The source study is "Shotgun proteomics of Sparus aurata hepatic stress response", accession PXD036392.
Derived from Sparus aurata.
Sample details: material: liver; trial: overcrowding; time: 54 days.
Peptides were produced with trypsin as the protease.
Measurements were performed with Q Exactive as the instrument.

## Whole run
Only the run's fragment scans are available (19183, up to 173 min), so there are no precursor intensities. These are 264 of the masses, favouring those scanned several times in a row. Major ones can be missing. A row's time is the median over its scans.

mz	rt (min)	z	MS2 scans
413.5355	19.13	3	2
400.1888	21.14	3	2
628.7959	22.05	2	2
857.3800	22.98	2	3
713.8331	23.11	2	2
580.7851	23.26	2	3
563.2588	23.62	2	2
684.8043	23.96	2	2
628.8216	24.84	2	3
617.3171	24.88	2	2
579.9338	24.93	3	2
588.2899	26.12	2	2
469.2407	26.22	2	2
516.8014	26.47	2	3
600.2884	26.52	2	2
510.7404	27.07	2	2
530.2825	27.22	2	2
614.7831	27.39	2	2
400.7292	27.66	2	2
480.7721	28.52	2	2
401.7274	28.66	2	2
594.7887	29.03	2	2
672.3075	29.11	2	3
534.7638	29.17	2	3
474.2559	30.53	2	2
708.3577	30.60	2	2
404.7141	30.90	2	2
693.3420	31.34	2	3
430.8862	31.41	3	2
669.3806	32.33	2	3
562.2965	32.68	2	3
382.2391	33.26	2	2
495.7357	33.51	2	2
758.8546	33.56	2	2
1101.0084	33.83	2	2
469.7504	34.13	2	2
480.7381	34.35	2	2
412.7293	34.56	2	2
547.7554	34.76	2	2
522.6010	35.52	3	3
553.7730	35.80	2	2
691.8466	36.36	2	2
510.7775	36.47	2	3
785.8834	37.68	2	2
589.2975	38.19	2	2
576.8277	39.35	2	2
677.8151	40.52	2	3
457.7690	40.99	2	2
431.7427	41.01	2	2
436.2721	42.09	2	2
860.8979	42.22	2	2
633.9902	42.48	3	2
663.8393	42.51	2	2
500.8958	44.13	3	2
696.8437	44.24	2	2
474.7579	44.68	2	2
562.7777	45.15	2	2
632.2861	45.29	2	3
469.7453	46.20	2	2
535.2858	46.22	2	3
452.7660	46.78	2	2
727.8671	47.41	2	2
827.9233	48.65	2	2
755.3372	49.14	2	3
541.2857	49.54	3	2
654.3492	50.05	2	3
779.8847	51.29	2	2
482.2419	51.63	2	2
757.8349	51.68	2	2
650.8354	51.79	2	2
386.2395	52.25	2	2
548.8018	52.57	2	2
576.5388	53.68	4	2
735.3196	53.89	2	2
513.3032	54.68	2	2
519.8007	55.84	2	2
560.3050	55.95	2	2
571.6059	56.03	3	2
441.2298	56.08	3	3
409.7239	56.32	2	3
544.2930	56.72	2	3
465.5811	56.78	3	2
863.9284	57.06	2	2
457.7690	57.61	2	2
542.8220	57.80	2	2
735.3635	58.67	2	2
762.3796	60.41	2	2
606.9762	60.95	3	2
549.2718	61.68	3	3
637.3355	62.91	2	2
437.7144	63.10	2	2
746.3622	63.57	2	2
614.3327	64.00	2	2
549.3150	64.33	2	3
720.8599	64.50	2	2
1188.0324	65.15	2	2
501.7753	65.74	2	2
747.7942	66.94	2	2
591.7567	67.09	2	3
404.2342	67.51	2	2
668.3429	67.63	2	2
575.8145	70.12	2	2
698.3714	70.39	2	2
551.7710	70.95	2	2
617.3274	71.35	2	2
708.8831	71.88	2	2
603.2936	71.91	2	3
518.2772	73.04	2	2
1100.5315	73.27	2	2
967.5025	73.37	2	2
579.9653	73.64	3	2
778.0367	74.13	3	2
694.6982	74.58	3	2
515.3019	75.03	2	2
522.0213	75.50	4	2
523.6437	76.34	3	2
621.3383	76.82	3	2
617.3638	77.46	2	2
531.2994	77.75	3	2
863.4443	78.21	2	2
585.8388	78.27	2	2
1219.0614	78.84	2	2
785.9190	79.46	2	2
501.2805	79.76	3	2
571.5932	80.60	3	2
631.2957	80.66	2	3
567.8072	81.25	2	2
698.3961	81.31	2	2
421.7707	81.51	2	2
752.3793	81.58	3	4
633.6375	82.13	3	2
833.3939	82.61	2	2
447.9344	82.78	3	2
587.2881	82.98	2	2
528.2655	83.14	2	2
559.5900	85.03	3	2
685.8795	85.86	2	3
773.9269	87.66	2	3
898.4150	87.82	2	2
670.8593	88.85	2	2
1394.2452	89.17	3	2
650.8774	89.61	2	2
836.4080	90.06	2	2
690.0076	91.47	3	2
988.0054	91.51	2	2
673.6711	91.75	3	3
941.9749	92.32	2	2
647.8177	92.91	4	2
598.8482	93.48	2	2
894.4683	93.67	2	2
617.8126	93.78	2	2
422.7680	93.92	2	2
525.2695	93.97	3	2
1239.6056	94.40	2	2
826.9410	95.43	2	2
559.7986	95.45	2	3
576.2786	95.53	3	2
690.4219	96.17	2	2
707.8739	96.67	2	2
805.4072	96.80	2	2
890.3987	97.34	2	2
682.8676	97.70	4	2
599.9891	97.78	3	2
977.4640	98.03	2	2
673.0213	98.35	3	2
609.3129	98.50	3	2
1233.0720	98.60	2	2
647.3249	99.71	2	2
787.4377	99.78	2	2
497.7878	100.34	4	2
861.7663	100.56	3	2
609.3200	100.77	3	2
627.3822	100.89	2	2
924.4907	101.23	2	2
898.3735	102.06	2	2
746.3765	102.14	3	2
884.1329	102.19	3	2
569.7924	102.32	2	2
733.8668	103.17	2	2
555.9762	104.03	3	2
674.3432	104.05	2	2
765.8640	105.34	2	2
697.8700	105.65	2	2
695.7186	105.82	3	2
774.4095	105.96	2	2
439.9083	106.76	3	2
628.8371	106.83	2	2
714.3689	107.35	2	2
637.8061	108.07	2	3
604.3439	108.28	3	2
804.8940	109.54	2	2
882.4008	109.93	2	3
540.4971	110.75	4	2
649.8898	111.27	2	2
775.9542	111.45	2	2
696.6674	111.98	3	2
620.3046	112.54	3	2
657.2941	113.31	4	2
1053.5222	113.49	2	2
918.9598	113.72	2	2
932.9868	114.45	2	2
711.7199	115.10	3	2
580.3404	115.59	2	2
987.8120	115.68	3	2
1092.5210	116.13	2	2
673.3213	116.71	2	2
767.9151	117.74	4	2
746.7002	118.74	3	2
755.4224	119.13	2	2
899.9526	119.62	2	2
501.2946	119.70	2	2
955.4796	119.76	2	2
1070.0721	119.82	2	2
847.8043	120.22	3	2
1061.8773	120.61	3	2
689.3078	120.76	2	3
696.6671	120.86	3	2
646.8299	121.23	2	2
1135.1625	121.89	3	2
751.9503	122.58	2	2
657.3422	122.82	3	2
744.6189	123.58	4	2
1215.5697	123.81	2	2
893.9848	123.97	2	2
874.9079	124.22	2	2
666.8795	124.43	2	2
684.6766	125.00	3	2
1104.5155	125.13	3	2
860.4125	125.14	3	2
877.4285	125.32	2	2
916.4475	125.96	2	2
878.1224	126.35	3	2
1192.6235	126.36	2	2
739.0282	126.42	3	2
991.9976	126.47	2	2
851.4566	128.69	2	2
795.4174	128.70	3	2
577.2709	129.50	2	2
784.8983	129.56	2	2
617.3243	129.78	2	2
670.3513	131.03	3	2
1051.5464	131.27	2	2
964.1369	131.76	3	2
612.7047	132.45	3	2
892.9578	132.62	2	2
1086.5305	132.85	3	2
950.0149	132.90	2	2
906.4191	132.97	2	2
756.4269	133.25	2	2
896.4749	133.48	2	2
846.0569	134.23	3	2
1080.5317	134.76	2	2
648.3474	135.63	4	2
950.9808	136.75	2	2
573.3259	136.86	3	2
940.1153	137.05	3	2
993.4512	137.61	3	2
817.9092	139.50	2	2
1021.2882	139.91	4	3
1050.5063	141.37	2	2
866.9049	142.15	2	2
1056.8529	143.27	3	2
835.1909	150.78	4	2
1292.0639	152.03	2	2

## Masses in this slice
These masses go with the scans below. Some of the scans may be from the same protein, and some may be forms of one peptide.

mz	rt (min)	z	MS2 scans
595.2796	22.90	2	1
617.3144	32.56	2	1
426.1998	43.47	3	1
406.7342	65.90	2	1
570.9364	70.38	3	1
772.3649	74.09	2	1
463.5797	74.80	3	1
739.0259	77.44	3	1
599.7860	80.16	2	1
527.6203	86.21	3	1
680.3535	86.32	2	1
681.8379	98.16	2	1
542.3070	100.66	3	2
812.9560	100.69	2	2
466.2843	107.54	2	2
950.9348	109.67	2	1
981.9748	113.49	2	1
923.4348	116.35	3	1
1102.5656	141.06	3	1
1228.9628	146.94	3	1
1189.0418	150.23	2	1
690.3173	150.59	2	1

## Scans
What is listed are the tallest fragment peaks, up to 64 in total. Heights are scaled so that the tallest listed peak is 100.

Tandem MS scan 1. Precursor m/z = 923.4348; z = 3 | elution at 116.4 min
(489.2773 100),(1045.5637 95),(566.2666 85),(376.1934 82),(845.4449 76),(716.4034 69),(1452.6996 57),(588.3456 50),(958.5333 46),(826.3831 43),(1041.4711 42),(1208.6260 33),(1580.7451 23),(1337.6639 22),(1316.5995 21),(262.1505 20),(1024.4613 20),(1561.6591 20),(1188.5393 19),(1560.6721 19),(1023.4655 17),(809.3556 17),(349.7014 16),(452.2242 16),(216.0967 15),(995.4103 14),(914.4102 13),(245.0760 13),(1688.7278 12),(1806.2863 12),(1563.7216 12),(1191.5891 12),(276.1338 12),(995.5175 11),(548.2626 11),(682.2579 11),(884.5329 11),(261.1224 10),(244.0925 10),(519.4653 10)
Candidates:
1) HSINNPYSQFQDEYSLEQVINSR (0.99)
Peak annotations:
y2: 262.1505
y3: 376.1934
y4: 489.2773
y5: 588.3456
y6: 716.4034
y7: 845.4449
y8: 958.5333
y9: 1045.5637
y10: 1208.6260
y11: 1337.6639
y12: 1452.6996
y13: 1580.7451
b4: 452.2242
b5: 566.2666
b7: 826.3831
b9: 1041.4711
b10: 1188.5393
b11: 1316.5995
b13: 1560.6721
y6-H2O²⁺: 349.7014
y10-NH3: 1191.5891
y13-NH3: 1563.7216
b7-NH3: 809.3556
b9-H2O: 1023.4655
int. SQ: 216.0967
int. QD: 244.0925
int. DE: 245.0760
int. PY: 261.1224
int. QF: 276.1338
b9-H2O+i: 1024.4613

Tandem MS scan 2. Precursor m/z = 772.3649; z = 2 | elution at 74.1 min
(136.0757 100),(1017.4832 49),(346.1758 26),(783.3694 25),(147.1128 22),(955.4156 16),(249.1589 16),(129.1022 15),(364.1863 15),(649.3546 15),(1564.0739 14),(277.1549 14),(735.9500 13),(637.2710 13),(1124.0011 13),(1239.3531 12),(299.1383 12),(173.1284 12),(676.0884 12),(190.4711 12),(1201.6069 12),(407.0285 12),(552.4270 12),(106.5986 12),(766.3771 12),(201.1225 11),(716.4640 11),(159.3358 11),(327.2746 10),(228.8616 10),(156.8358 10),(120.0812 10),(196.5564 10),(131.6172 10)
Candidates:
1) LSYYPHC[Carbamidomethyl]LESFK (0.90)
Peak annotations:
y1: 147.1128
y6: 783.3694
y8: 1017.4832
b2: 201.1225
b3: 364.1863
y1-H2O: 129.1022
y2-NH3: 277.1549
b3-H2O: 346.1758
a2: 173.1284
int. PHC[Carbamidomethyl]LE: 637.2710
F immonium: 120.0812
Y immonium: 136.0757

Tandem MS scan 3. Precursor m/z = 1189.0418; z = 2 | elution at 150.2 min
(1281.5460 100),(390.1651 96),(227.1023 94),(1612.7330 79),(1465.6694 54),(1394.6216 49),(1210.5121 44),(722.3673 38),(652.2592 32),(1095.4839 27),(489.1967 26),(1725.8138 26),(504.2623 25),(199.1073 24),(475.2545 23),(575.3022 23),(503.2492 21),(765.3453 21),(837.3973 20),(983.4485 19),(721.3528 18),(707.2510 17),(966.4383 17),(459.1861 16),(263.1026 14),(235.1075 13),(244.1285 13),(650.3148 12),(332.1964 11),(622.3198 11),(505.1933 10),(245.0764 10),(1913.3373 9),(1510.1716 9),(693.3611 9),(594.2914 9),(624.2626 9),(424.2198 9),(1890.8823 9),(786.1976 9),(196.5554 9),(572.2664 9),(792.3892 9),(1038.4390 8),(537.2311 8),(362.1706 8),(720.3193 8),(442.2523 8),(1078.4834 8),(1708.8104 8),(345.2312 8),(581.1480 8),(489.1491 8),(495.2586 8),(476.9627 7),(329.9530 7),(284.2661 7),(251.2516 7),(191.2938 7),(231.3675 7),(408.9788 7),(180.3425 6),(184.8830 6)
Candidates:
1) DFPEYIFAIADEEDFADELK (0.99)
Peak annotations:
y4: 504.2623
y5: 575.3022
y6: 722.3673
y7: 837.3973
y8: 966.4383
y9: 1095.4839
y10: 1210.5121
y11: 1281.5460
y12: 1394.6216
y13: 1465.6694
y14: 1612.7330
y15: 1725.8138
b2: 263.1026
b4: 489.1967
b5: 652.2592
b6: 765.3453
b8: 983.4485
y15-NH3: 1708.8104
a2: 235.1075
a5: 624.2626
int. PE-CO: 199.1073
int. PE: 227.1023
int. DE: 245.0764
int. IFA: 332.1964
int. PEY: 390.1651
int. YIF: 424.2198
int. YIFA: 495.2586
int. PEYI: 503.2492
int. FPEY: 537.2311
int. PEYIF: 650.3148
int. PEYIFA: 721.3528

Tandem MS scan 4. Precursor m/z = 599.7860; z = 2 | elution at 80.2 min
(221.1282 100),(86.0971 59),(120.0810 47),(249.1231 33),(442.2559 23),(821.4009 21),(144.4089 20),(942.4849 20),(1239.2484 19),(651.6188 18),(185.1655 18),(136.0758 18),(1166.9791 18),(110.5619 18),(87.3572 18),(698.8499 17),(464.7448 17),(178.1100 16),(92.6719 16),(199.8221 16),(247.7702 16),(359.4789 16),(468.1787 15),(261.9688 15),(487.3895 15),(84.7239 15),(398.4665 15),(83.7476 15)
Candidates:
1) TFEEIVMDSK (0.60)
Peak annotations:
y7: 821.4009
b2: 249.1231
a2: 221.1282
L/I immonium: 86.0971
F immonium: 120.0810

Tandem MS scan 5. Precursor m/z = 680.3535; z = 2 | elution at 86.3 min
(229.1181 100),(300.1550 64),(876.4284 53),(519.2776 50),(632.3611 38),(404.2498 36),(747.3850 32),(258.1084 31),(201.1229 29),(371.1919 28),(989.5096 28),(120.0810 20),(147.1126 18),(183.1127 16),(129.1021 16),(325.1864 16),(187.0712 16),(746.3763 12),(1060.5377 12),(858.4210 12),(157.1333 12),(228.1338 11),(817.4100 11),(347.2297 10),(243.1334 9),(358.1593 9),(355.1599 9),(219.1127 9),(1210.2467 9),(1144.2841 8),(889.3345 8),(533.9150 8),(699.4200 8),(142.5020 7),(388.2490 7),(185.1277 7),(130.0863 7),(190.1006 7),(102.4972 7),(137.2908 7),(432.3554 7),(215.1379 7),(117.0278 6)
Candidates: none found

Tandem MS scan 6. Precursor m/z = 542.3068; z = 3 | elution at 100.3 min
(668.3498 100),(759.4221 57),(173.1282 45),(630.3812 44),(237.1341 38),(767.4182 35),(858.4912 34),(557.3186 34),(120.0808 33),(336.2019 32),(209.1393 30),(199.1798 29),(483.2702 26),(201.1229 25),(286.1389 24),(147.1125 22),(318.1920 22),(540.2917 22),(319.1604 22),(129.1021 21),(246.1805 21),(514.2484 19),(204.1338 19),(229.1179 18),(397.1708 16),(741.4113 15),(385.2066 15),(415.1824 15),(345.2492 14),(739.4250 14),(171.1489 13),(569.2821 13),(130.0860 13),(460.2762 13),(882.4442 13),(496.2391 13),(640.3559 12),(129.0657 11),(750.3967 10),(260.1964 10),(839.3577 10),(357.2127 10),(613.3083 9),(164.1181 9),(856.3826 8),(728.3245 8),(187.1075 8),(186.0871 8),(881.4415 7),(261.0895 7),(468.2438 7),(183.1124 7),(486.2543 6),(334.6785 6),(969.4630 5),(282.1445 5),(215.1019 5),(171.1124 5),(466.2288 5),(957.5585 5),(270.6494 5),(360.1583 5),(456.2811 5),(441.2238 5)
Candidates:
1) HVVFGQVVEGLDVVK (0.99)
Peak annotations:
y1: 147.1125
y2: 246.1805
y3: 345.2492
y3²⁺: 173.1282
y4: 460.2762
y6: 630.3812
y7: 759.4221
y8: 858.4912
y9: 957.5585
b2: 237.1341
b3: 336.2019
b4: 483.2702
b5: 540.2917
b5²⁺: 270.6494
b6: 668.3498
b6²⁺: 334.6785
b7: 767.4182
y1-H2O: 129.1021
y1-NH3: 130.0860
y7-H2O: 741.4113
b3-H2O: 318.1920
b7-NH3: 750.3967
a2: 209.1393
a6: 640.3559
a7: 739.4250
int. GL: 171.1124
int. GQ: 186.0871
int. DV-CO: 187.1075
int. VE-CO: 201.1229
int. DV: 215.1019
int. VE: 229.1179
int. VEG: 286.1389
int. VVEG: 385.2066
int. EGLD: 415.1824
F immonium: 120.0808

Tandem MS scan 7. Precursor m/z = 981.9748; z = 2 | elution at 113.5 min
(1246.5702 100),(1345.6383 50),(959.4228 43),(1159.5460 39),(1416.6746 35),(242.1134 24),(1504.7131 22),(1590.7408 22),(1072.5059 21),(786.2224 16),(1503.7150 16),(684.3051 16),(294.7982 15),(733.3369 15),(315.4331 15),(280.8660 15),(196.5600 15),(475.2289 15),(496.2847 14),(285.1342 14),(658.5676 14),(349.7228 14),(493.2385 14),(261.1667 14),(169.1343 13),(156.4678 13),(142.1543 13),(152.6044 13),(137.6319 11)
Candidates:
1) ASTLSSAVSSLSSTGMSFSR (0.90)
Peak annotations:
y6: 684.3051
y9: 959.4228
y10: 1072.5059
y11: 1159.5460
y12: 1246.5702
y13: 1345.6383
y14: 1416.6746
y15: 1503.7150
y16: 1590.7408
b3-H2O: 242.1134
y15+i: 1504.7131

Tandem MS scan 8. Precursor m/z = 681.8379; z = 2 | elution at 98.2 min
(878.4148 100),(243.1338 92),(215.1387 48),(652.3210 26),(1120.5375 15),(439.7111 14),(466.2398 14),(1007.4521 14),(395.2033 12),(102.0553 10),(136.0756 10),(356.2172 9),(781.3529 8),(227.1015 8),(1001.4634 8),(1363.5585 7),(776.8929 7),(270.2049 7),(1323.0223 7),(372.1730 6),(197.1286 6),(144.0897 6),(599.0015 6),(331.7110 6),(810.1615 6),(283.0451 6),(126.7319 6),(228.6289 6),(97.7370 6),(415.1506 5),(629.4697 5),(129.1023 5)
Candidates:
1) LEIEPEWAYGR (0.99)
Peak annotations:
y3: 395.2033
y4: 466.2398
y5: 652.3210
y7: 878.4148
y7²⁺: 439.7111
y8: 1007.4521
y9: 1120.5375
b2: 243.1338
b3: 356.2172
a2: 215.1387
int. EP: 227.1015
int. EIE: 372.1730
E immonium: 102.0553
Y immonium: 136.0756

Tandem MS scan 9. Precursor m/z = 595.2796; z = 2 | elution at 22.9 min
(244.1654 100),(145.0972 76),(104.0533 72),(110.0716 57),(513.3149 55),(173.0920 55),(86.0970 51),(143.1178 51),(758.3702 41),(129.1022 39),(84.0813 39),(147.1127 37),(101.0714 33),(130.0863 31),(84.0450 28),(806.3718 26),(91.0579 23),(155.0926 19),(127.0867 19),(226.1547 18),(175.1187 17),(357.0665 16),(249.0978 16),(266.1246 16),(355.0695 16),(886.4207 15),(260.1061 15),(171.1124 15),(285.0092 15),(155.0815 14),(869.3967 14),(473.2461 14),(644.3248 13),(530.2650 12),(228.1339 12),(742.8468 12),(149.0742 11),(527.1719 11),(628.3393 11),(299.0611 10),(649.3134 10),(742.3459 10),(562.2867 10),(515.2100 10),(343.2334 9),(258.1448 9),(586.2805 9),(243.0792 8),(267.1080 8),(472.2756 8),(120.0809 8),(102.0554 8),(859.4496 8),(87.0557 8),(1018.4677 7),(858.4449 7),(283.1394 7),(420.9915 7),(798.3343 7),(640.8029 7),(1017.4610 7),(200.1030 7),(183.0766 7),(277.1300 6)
Candidates:
1) TAMQNGDEVPK (0.99)
Peak annotations:
y1: 147.1127
y2: 244.1654
y3: 343.2334
y4: 472.2756
y6: 644.3248
y7: 758.3702
y8: 886.4207
y9: 1017.4610
b2: 173.0920
y1-H2O: 129.1022
y1-NH3: 130.0863
y2-H2O: 226.1547
y8-NH3: 869.3967
b2-H2O: 155.0815
a2: 145.0972
E-H2O immonium: 84.0450
K-NH3 immonium: 84.0813
N immonium: 87.0557
Q immonium: 101.0714
E immonium: 102.0554
M immonium: 104.0533
y9+i: 1018.4677

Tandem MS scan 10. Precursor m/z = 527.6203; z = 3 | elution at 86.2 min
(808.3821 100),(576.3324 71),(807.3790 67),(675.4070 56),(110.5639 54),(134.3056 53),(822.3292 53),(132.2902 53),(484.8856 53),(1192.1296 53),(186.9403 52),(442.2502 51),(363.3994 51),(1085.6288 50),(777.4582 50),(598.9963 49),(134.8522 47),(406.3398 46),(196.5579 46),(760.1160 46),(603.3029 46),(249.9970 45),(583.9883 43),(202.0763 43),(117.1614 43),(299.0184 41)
Candidates:
1) FRGPFSDVVTTNLK (0.60)
Peak annotations:
y5: 576.3324
y6: 675.4070
b7: 807.3790

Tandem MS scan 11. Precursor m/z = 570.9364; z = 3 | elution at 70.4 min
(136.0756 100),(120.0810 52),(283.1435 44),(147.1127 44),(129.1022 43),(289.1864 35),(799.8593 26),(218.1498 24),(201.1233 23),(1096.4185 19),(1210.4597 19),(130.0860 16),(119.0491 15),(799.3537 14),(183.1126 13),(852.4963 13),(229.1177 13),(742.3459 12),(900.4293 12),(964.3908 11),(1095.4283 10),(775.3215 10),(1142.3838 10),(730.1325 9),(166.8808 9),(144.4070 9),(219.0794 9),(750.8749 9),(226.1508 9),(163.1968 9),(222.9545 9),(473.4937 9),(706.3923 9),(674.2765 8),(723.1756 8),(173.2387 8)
Candidates:
1) IDMNMRDEGFNVAAK (0.90)
Peak annotations:
y1: 147.1127
y2: 218.1498
y3: 289.1864
y7: 706.3923
y14²⁺: 799.3537
b2: 229.1177
y1-H2O: 129.1022
y1-NH3: 130.0860
a2: 201.1233
F immonium: 120.0810
y14²⁺+i: 799.8593

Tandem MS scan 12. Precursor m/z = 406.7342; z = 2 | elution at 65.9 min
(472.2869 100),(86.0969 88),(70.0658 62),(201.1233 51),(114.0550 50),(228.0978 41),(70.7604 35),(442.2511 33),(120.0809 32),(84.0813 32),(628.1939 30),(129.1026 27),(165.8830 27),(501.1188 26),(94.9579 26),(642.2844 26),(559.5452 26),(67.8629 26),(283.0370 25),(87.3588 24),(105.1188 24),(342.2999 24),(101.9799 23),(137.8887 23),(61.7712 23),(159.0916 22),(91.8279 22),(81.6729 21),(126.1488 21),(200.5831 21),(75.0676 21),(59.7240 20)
Candidates:
1) [Acetyl]-ANIPLSR (0.95)
Peak annotations:
y4: 472.2869
b1: 114.0550
b2: 228.0978
P immonium: 70.0658
L/I immonium: 86.0969

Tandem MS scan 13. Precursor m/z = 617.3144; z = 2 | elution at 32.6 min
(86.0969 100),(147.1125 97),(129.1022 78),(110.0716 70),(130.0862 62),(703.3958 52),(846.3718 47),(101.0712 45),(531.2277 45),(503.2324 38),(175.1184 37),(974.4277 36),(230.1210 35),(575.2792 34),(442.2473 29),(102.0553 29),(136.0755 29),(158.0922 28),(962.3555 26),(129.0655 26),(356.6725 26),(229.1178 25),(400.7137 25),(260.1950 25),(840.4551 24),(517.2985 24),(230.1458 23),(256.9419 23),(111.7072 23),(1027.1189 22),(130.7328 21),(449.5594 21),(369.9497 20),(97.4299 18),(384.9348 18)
Candidates:
1) [Gln->pyro-Glu]-QPGQHSVEQLK (0.99)
Peak annotations:
y1: 147.1125
y2: 260.1950
y4: 517.2985
y6: 703.3958
y7: 840.4551
b5: 531.2277
b8: 846.3718
b9: 974.4277
y1-H2O: 129.1022
y1-NH3: 130.0862
a5: 503.2324
int. VE: 229.1178
L/I immonium: 86.0969
Q immonium: 101.0712
E immonium: 102.0553
H immonium: 110.0716

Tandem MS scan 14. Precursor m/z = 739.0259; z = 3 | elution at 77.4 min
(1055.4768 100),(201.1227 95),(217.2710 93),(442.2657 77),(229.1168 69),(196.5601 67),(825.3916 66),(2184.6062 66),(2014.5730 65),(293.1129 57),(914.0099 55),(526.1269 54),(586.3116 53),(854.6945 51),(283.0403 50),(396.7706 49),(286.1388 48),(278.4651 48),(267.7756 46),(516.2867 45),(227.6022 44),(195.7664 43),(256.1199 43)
Candidates:
1) VEGYEEQVLITEHGDLGNGR (0.90)
Peak annotations:
y5: 516.2867
y8: 825.3916
y10: 1055.4768
b2: 229.1168
b3: 286.1388
a2: 201.1227

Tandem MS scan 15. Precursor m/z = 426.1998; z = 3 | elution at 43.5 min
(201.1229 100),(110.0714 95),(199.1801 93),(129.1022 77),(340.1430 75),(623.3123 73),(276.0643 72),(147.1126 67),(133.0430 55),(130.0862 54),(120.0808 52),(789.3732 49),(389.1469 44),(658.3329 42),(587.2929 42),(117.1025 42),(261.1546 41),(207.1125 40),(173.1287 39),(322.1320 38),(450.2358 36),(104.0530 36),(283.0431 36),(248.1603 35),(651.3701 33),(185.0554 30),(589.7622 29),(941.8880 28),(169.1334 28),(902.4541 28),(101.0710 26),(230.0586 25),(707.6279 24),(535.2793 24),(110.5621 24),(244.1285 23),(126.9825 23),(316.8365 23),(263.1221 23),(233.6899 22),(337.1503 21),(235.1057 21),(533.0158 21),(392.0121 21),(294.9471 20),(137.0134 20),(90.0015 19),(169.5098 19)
Candidates:
1) VC[Carbamidomethyl]DLMAHMATK (0.99)
Peak annotations:
y1: 147.1126
y2: 248.1603
y4: 450.2358
y5: 587.2929
y6: 658.3329
y7: 789.3732
y8: 902.4541
y1-H2O: 129.1022
y1-NH3: 130.0862
int. MAH: 340.1430
int. C[Carbamidomethyl]DL: 389.1469
M immonium: 104.0530
H immonium: 110.0714
C(cam) immonium: 133.0430

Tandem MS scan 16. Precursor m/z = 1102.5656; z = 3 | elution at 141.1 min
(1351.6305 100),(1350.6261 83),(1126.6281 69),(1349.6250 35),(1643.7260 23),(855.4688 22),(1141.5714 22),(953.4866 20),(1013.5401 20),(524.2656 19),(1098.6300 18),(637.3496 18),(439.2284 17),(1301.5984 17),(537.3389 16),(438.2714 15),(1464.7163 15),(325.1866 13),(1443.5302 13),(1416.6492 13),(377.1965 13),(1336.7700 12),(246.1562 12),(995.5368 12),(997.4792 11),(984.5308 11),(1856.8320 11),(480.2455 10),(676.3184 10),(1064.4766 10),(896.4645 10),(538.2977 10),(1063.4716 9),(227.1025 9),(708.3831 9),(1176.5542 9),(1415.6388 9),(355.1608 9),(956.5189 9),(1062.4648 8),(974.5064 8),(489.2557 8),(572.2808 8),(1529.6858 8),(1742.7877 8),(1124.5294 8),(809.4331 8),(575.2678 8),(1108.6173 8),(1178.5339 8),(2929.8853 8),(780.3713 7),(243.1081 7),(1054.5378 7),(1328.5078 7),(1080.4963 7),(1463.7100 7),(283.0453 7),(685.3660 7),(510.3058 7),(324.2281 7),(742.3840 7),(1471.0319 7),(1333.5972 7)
Candidates:
1) AIYHSLGLTGIPIINVNNNC[Carbamidomethyl]STGSTALFMAR (0.99)
Peak annotations:
y2: 246.1562
y3: 377.1965
y4: 524.2656
y5: 637.3496
y6: 708.3831
y7: 809.4331
y8: 896.4645
y9: 953.4866
y10: 1054.5378
y11: 1141.5714
y12: 1301.5984
y13: 1415.6388
y14: 1529.6858
y15: 1643.7260
y16: 1742.7877
y17: 1856.8320
b5: 572.2808
b6: 685.3660
b7: 742.3840
b8: 855.4688
b9: 956.5189
b10: 1013.5401
b11: 1126.6281
b13: 1336.7700
y11-NH3: 1124.5294
b10-H2O: 995.5368
b11-H2O: 1108.6173
a11: 1098.6300
int. IPI: 324.2281
int. PIIN: 438.2714
int. PIINV: 537.3389
y13+i: 1416.6492

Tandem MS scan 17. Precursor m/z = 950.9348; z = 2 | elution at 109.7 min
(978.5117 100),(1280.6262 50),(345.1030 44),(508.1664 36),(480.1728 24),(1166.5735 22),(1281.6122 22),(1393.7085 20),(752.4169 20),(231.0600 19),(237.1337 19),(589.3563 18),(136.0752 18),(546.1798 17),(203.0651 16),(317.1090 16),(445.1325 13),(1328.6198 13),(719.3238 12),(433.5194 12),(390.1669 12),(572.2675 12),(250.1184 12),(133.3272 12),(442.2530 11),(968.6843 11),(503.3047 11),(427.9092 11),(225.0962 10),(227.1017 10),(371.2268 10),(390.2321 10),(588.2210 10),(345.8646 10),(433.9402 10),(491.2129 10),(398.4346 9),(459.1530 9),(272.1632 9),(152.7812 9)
Candidates:
1) DDNYINGMPEYTVEIK (0.99)
Peak annotations:
y5: 589.3563
y6: 752.4169
y8: 978.5117
y10: 1166.5735
y11: 1280.6262
y12: 1393.7085
b2: 231.0600
b3: 345.1030
b4: 508.1664
y3-H2O: 371.2268
a2: 203.0651
a3: 317.1090
a4: 480.1728
int. PE: 227.1017
int. PEY: 390.1669
int. PEYT: 491.2129
int. PEYTVE: 719.3238
Y immonium: 136.0752

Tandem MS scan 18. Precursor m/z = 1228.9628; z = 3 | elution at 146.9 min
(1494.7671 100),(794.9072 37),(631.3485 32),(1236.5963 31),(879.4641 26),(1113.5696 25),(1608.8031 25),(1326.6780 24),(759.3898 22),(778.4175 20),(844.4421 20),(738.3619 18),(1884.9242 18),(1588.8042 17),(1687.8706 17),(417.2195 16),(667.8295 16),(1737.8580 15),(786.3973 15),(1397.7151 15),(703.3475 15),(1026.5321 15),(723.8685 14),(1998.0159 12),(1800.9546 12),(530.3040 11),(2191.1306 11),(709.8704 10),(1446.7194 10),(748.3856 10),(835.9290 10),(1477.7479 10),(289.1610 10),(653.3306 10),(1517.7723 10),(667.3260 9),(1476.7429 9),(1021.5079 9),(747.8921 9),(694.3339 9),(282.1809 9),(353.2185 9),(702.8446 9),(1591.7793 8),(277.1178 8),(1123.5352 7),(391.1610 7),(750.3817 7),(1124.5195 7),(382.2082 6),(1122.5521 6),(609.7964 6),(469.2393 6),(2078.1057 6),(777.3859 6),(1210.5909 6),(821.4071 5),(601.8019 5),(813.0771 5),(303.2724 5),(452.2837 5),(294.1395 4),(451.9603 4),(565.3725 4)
Candidates:
1) IGNSLQDHGVTNPLAAVIFENPAVNSFTFTLQNR (0.99)
Peak annotations:
y2: 289.1610
y3: 417.2195
y4: 530.3040
y5: 631.3485
y6: 778.4175
y7: 879.4641
y8: 1026.5321
y9: 1113.5696
y11: 1326.6780
y12: 1397.7151
y13: 1494.7671
y13²⁺: 747.8921
y14: 1608.8031
y15: 1737.8580
y16: 1884.9242
y17: 1998.0159
b10: 1021.5079
b11: 1122.5521
b12: 1236.5963
b13²⁺: 667.3260
b14: 1446.7194
b14²⁺: 723.8685
b15: 1517.7723
b15²⁺: 759.3898
b16: 1588.8042
b16²⁺: 794.9072
b17: 1687.8706
b17²⁺: 844.4421
b18: 1800.9546
b21: 2191.1306
y10-NH3: 1210.5909
y13-H2O: 1476.7429
y13-NH3: 1477.7479
y14-NH3: 1591.7793
b12-H2O²⁺: 609.7964
b15-H2O²⁺: 750.3817
b16-NH3²⁺: 786.3973
b17-NH3²⁺: 835.9290
int. FE: 277.1178
int. PLA: 282.1809
int. PLAA: 353.2185
int. NPAV: 382.2082
int. FEN: 391.1610
int. PLAAV: 452.2837
int. PAVNS: 469.2393
int. PLAAVI: 565.3725

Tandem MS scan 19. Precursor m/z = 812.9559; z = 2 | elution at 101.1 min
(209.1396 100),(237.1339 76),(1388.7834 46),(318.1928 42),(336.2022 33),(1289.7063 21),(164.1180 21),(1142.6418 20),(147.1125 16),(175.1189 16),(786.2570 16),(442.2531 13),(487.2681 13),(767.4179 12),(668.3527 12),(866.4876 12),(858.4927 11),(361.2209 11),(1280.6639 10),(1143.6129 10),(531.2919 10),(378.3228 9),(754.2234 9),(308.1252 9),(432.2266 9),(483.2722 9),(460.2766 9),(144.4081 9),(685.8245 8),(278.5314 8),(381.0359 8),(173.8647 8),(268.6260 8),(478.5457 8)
Same neutral mass as scan 6, in a different charge state. The peaks in common include that scan's b2, b3, b4, b6, b7, y1, y4 and y8.
Candidates:
1) HVVFGQVVEGLDVVK (0.99)
Peak annotations:
y1: 147.1125
y4: 460.2766
y8: 858.4927
y11: 1142.6418
y12: 1289.7063
y13: 1388.7834
b2: 237.1339
b3: 336.2022
b4: 483.2722
b6: 668.3527
b7: 767.4179
b8: 866.4876
b12: 1280.6639
b3-H2O: 318.1928
a2: 209.1396
int. VFGQ: 432.2266

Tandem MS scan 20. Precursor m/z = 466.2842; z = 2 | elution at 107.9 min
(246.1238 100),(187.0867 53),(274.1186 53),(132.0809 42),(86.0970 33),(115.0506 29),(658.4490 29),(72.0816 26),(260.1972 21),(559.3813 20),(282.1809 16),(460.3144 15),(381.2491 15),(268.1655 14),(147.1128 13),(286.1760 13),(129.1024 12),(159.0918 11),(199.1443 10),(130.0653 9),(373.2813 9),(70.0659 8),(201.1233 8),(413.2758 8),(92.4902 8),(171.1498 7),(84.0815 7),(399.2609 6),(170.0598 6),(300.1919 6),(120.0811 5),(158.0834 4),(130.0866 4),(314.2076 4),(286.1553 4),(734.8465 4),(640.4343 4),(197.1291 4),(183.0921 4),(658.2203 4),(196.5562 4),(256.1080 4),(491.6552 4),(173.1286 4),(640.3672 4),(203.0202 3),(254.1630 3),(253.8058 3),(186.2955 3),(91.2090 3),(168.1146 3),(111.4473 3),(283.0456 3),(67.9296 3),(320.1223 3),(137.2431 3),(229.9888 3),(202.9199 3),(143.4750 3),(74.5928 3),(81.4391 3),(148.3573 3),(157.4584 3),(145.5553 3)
Candidates:
1) SWVVSLLK (0.99)
Peak annotations:
y1: 147.1128
y2: 260.1972
y3: 373.2813
y4: 460.3144
y5: 559.3813
y6: 658.4490
b2: 274.1186
y1-H2O: 129.1024
y1-NH3: 130.0866
y6-H2O: 640.4343
b2-H2O: 256.1080
a2: 246.1238
int. VV-CO: 171.1498
int. SL-CO: 173.1286
int. VV: 199.1443
int. SL: 201.1233
int. VVS-H2O: 268.1655
int. VSL-H2O: 282.1809
int. WV: 286.1553
int. VVS: 286.1760
int. VSL: 300.1919
int. SLL: 314.2076
int. VVSL: 399.2609
int. VSLL: 413.2758
V immonium: 72.0816
K-NH3 immonium: 84.0815
L/I immonium: 86.0970
W immonium: 159.0918

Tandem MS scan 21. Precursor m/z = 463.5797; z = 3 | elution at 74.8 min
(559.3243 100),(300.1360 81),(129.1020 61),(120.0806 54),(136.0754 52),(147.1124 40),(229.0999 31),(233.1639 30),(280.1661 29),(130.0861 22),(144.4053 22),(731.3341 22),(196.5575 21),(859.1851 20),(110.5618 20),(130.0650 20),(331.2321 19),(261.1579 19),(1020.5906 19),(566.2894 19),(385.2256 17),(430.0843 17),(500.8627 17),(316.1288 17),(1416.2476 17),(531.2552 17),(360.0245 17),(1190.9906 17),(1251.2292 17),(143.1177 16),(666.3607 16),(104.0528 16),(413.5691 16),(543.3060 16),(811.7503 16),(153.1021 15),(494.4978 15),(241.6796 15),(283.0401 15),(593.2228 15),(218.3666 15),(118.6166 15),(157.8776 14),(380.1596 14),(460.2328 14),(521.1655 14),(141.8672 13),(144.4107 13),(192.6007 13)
Candidates:
1) SKWEEAVPMALK (0.90)
Peak annotations:
y1: 147.1124
y3: 331.2321
y5: 559.3243
y5²⁺: 280.1661
b4: 531.2552
b6: 731.3341
y1-H2O: 129.1020
y1-NH3: 130.0861
int. PMA: 300.1360
M immonium: 104.0528

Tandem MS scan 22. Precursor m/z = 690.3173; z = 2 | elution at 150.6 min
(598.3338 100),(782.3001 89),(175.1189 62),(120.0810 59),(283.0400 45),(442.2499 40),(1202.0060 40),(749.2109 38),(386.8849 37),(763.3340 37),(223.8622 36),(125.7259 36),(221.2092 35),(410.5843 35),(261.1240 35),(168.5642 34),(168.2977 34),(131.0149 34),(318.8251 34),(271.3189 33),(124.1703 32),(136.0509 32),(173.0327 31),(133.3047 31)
Candidates: unknown

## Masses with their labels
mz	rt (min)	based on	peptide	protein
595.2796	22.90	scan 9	TAMQNGDEVPK	Cholesterol 24-hydroxylase (A0A2R2UL06)
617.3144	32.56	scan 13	[Gln->pyro-Glu]-QPGQHSVEQLK	CPT2
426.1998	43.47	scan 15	VC[Carbamidomethyl]DLMAHMATK	GAPDH
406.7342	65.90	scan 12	[Acetyl]-ANIPLSR	G6PD
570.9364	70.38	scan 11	IDMNMRDEGFNVAAK	AGL
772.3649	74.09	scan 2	LSYYPHC[Carbamidomethyl]LESFK	GNMT
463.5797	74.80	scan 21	SKWEEAVPMALK	LTA4H
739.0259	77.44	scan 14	VEGYEEQVLITEHGDLGNGR	CAPZA2
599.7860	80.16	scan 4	TFEEIVMDSK (uncertain)	PDIA4, if the peptide is right
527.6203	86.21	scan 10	FRGPFSDVVTTNLK (uncertain)	VAPB, if the peptide is right
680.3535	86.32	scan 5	unknown	-
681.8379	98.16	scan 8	LEIEPEWAYGR	FKBP3
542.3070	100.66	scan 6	HVVFGQVVEGLDVVK	Peptidyl-prolyl cis-trans isomerase (A0A671YKH6)
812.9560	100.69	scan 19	HVVFGQVVEGLDVVK	Peptidyl-prolyl cis-trans isomerase (A0A671YKH6)
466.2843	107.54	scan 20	SWVVSLLK	GNMT
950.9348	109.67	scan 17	DDNYINGMPEYTVEIK	AGL
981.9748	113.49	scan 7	ASTLSSAVSSLSSTGMSFSR	si:ch211-200p22.4
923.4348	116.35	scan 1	HSINNPYSQFQDEYSLEQVINSR	SCP2
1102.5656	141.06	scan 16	AIYHSLGLTGIPIINVNNNC[Carbamidomethyl]STGSTALFMAR	SCP2
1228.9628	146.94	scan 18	IGNSLQDHGVTNPLAAVIFENPAVNSFTFTLQNR	F-lectin (A0A190KRF1)
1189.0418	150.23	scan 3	DFPEYIFAIADEEDFADELK	PDIA4
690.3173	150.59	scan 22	unknown	-

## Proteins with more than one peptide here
- Scans 1 and 16: 2 peptides of Sterol carrier protein 2 (SCP2, A0A671V0N2). These scans cover residues 95-125 and 211-233 of its 565 residues.
- Scans 2 and 20: 2 peptides of Glycine N-methyltransferase (GNMT, A0A671WPK4). These scans cover residues 48-55 and 243-254 of its 295 residues.
- Scans 11 and 17: 2 peptides of Glycogen debranching enzyme (AGL, A0A671UB96). These scans cover residues 793-808 and 1230-1244 of its 1536 residues.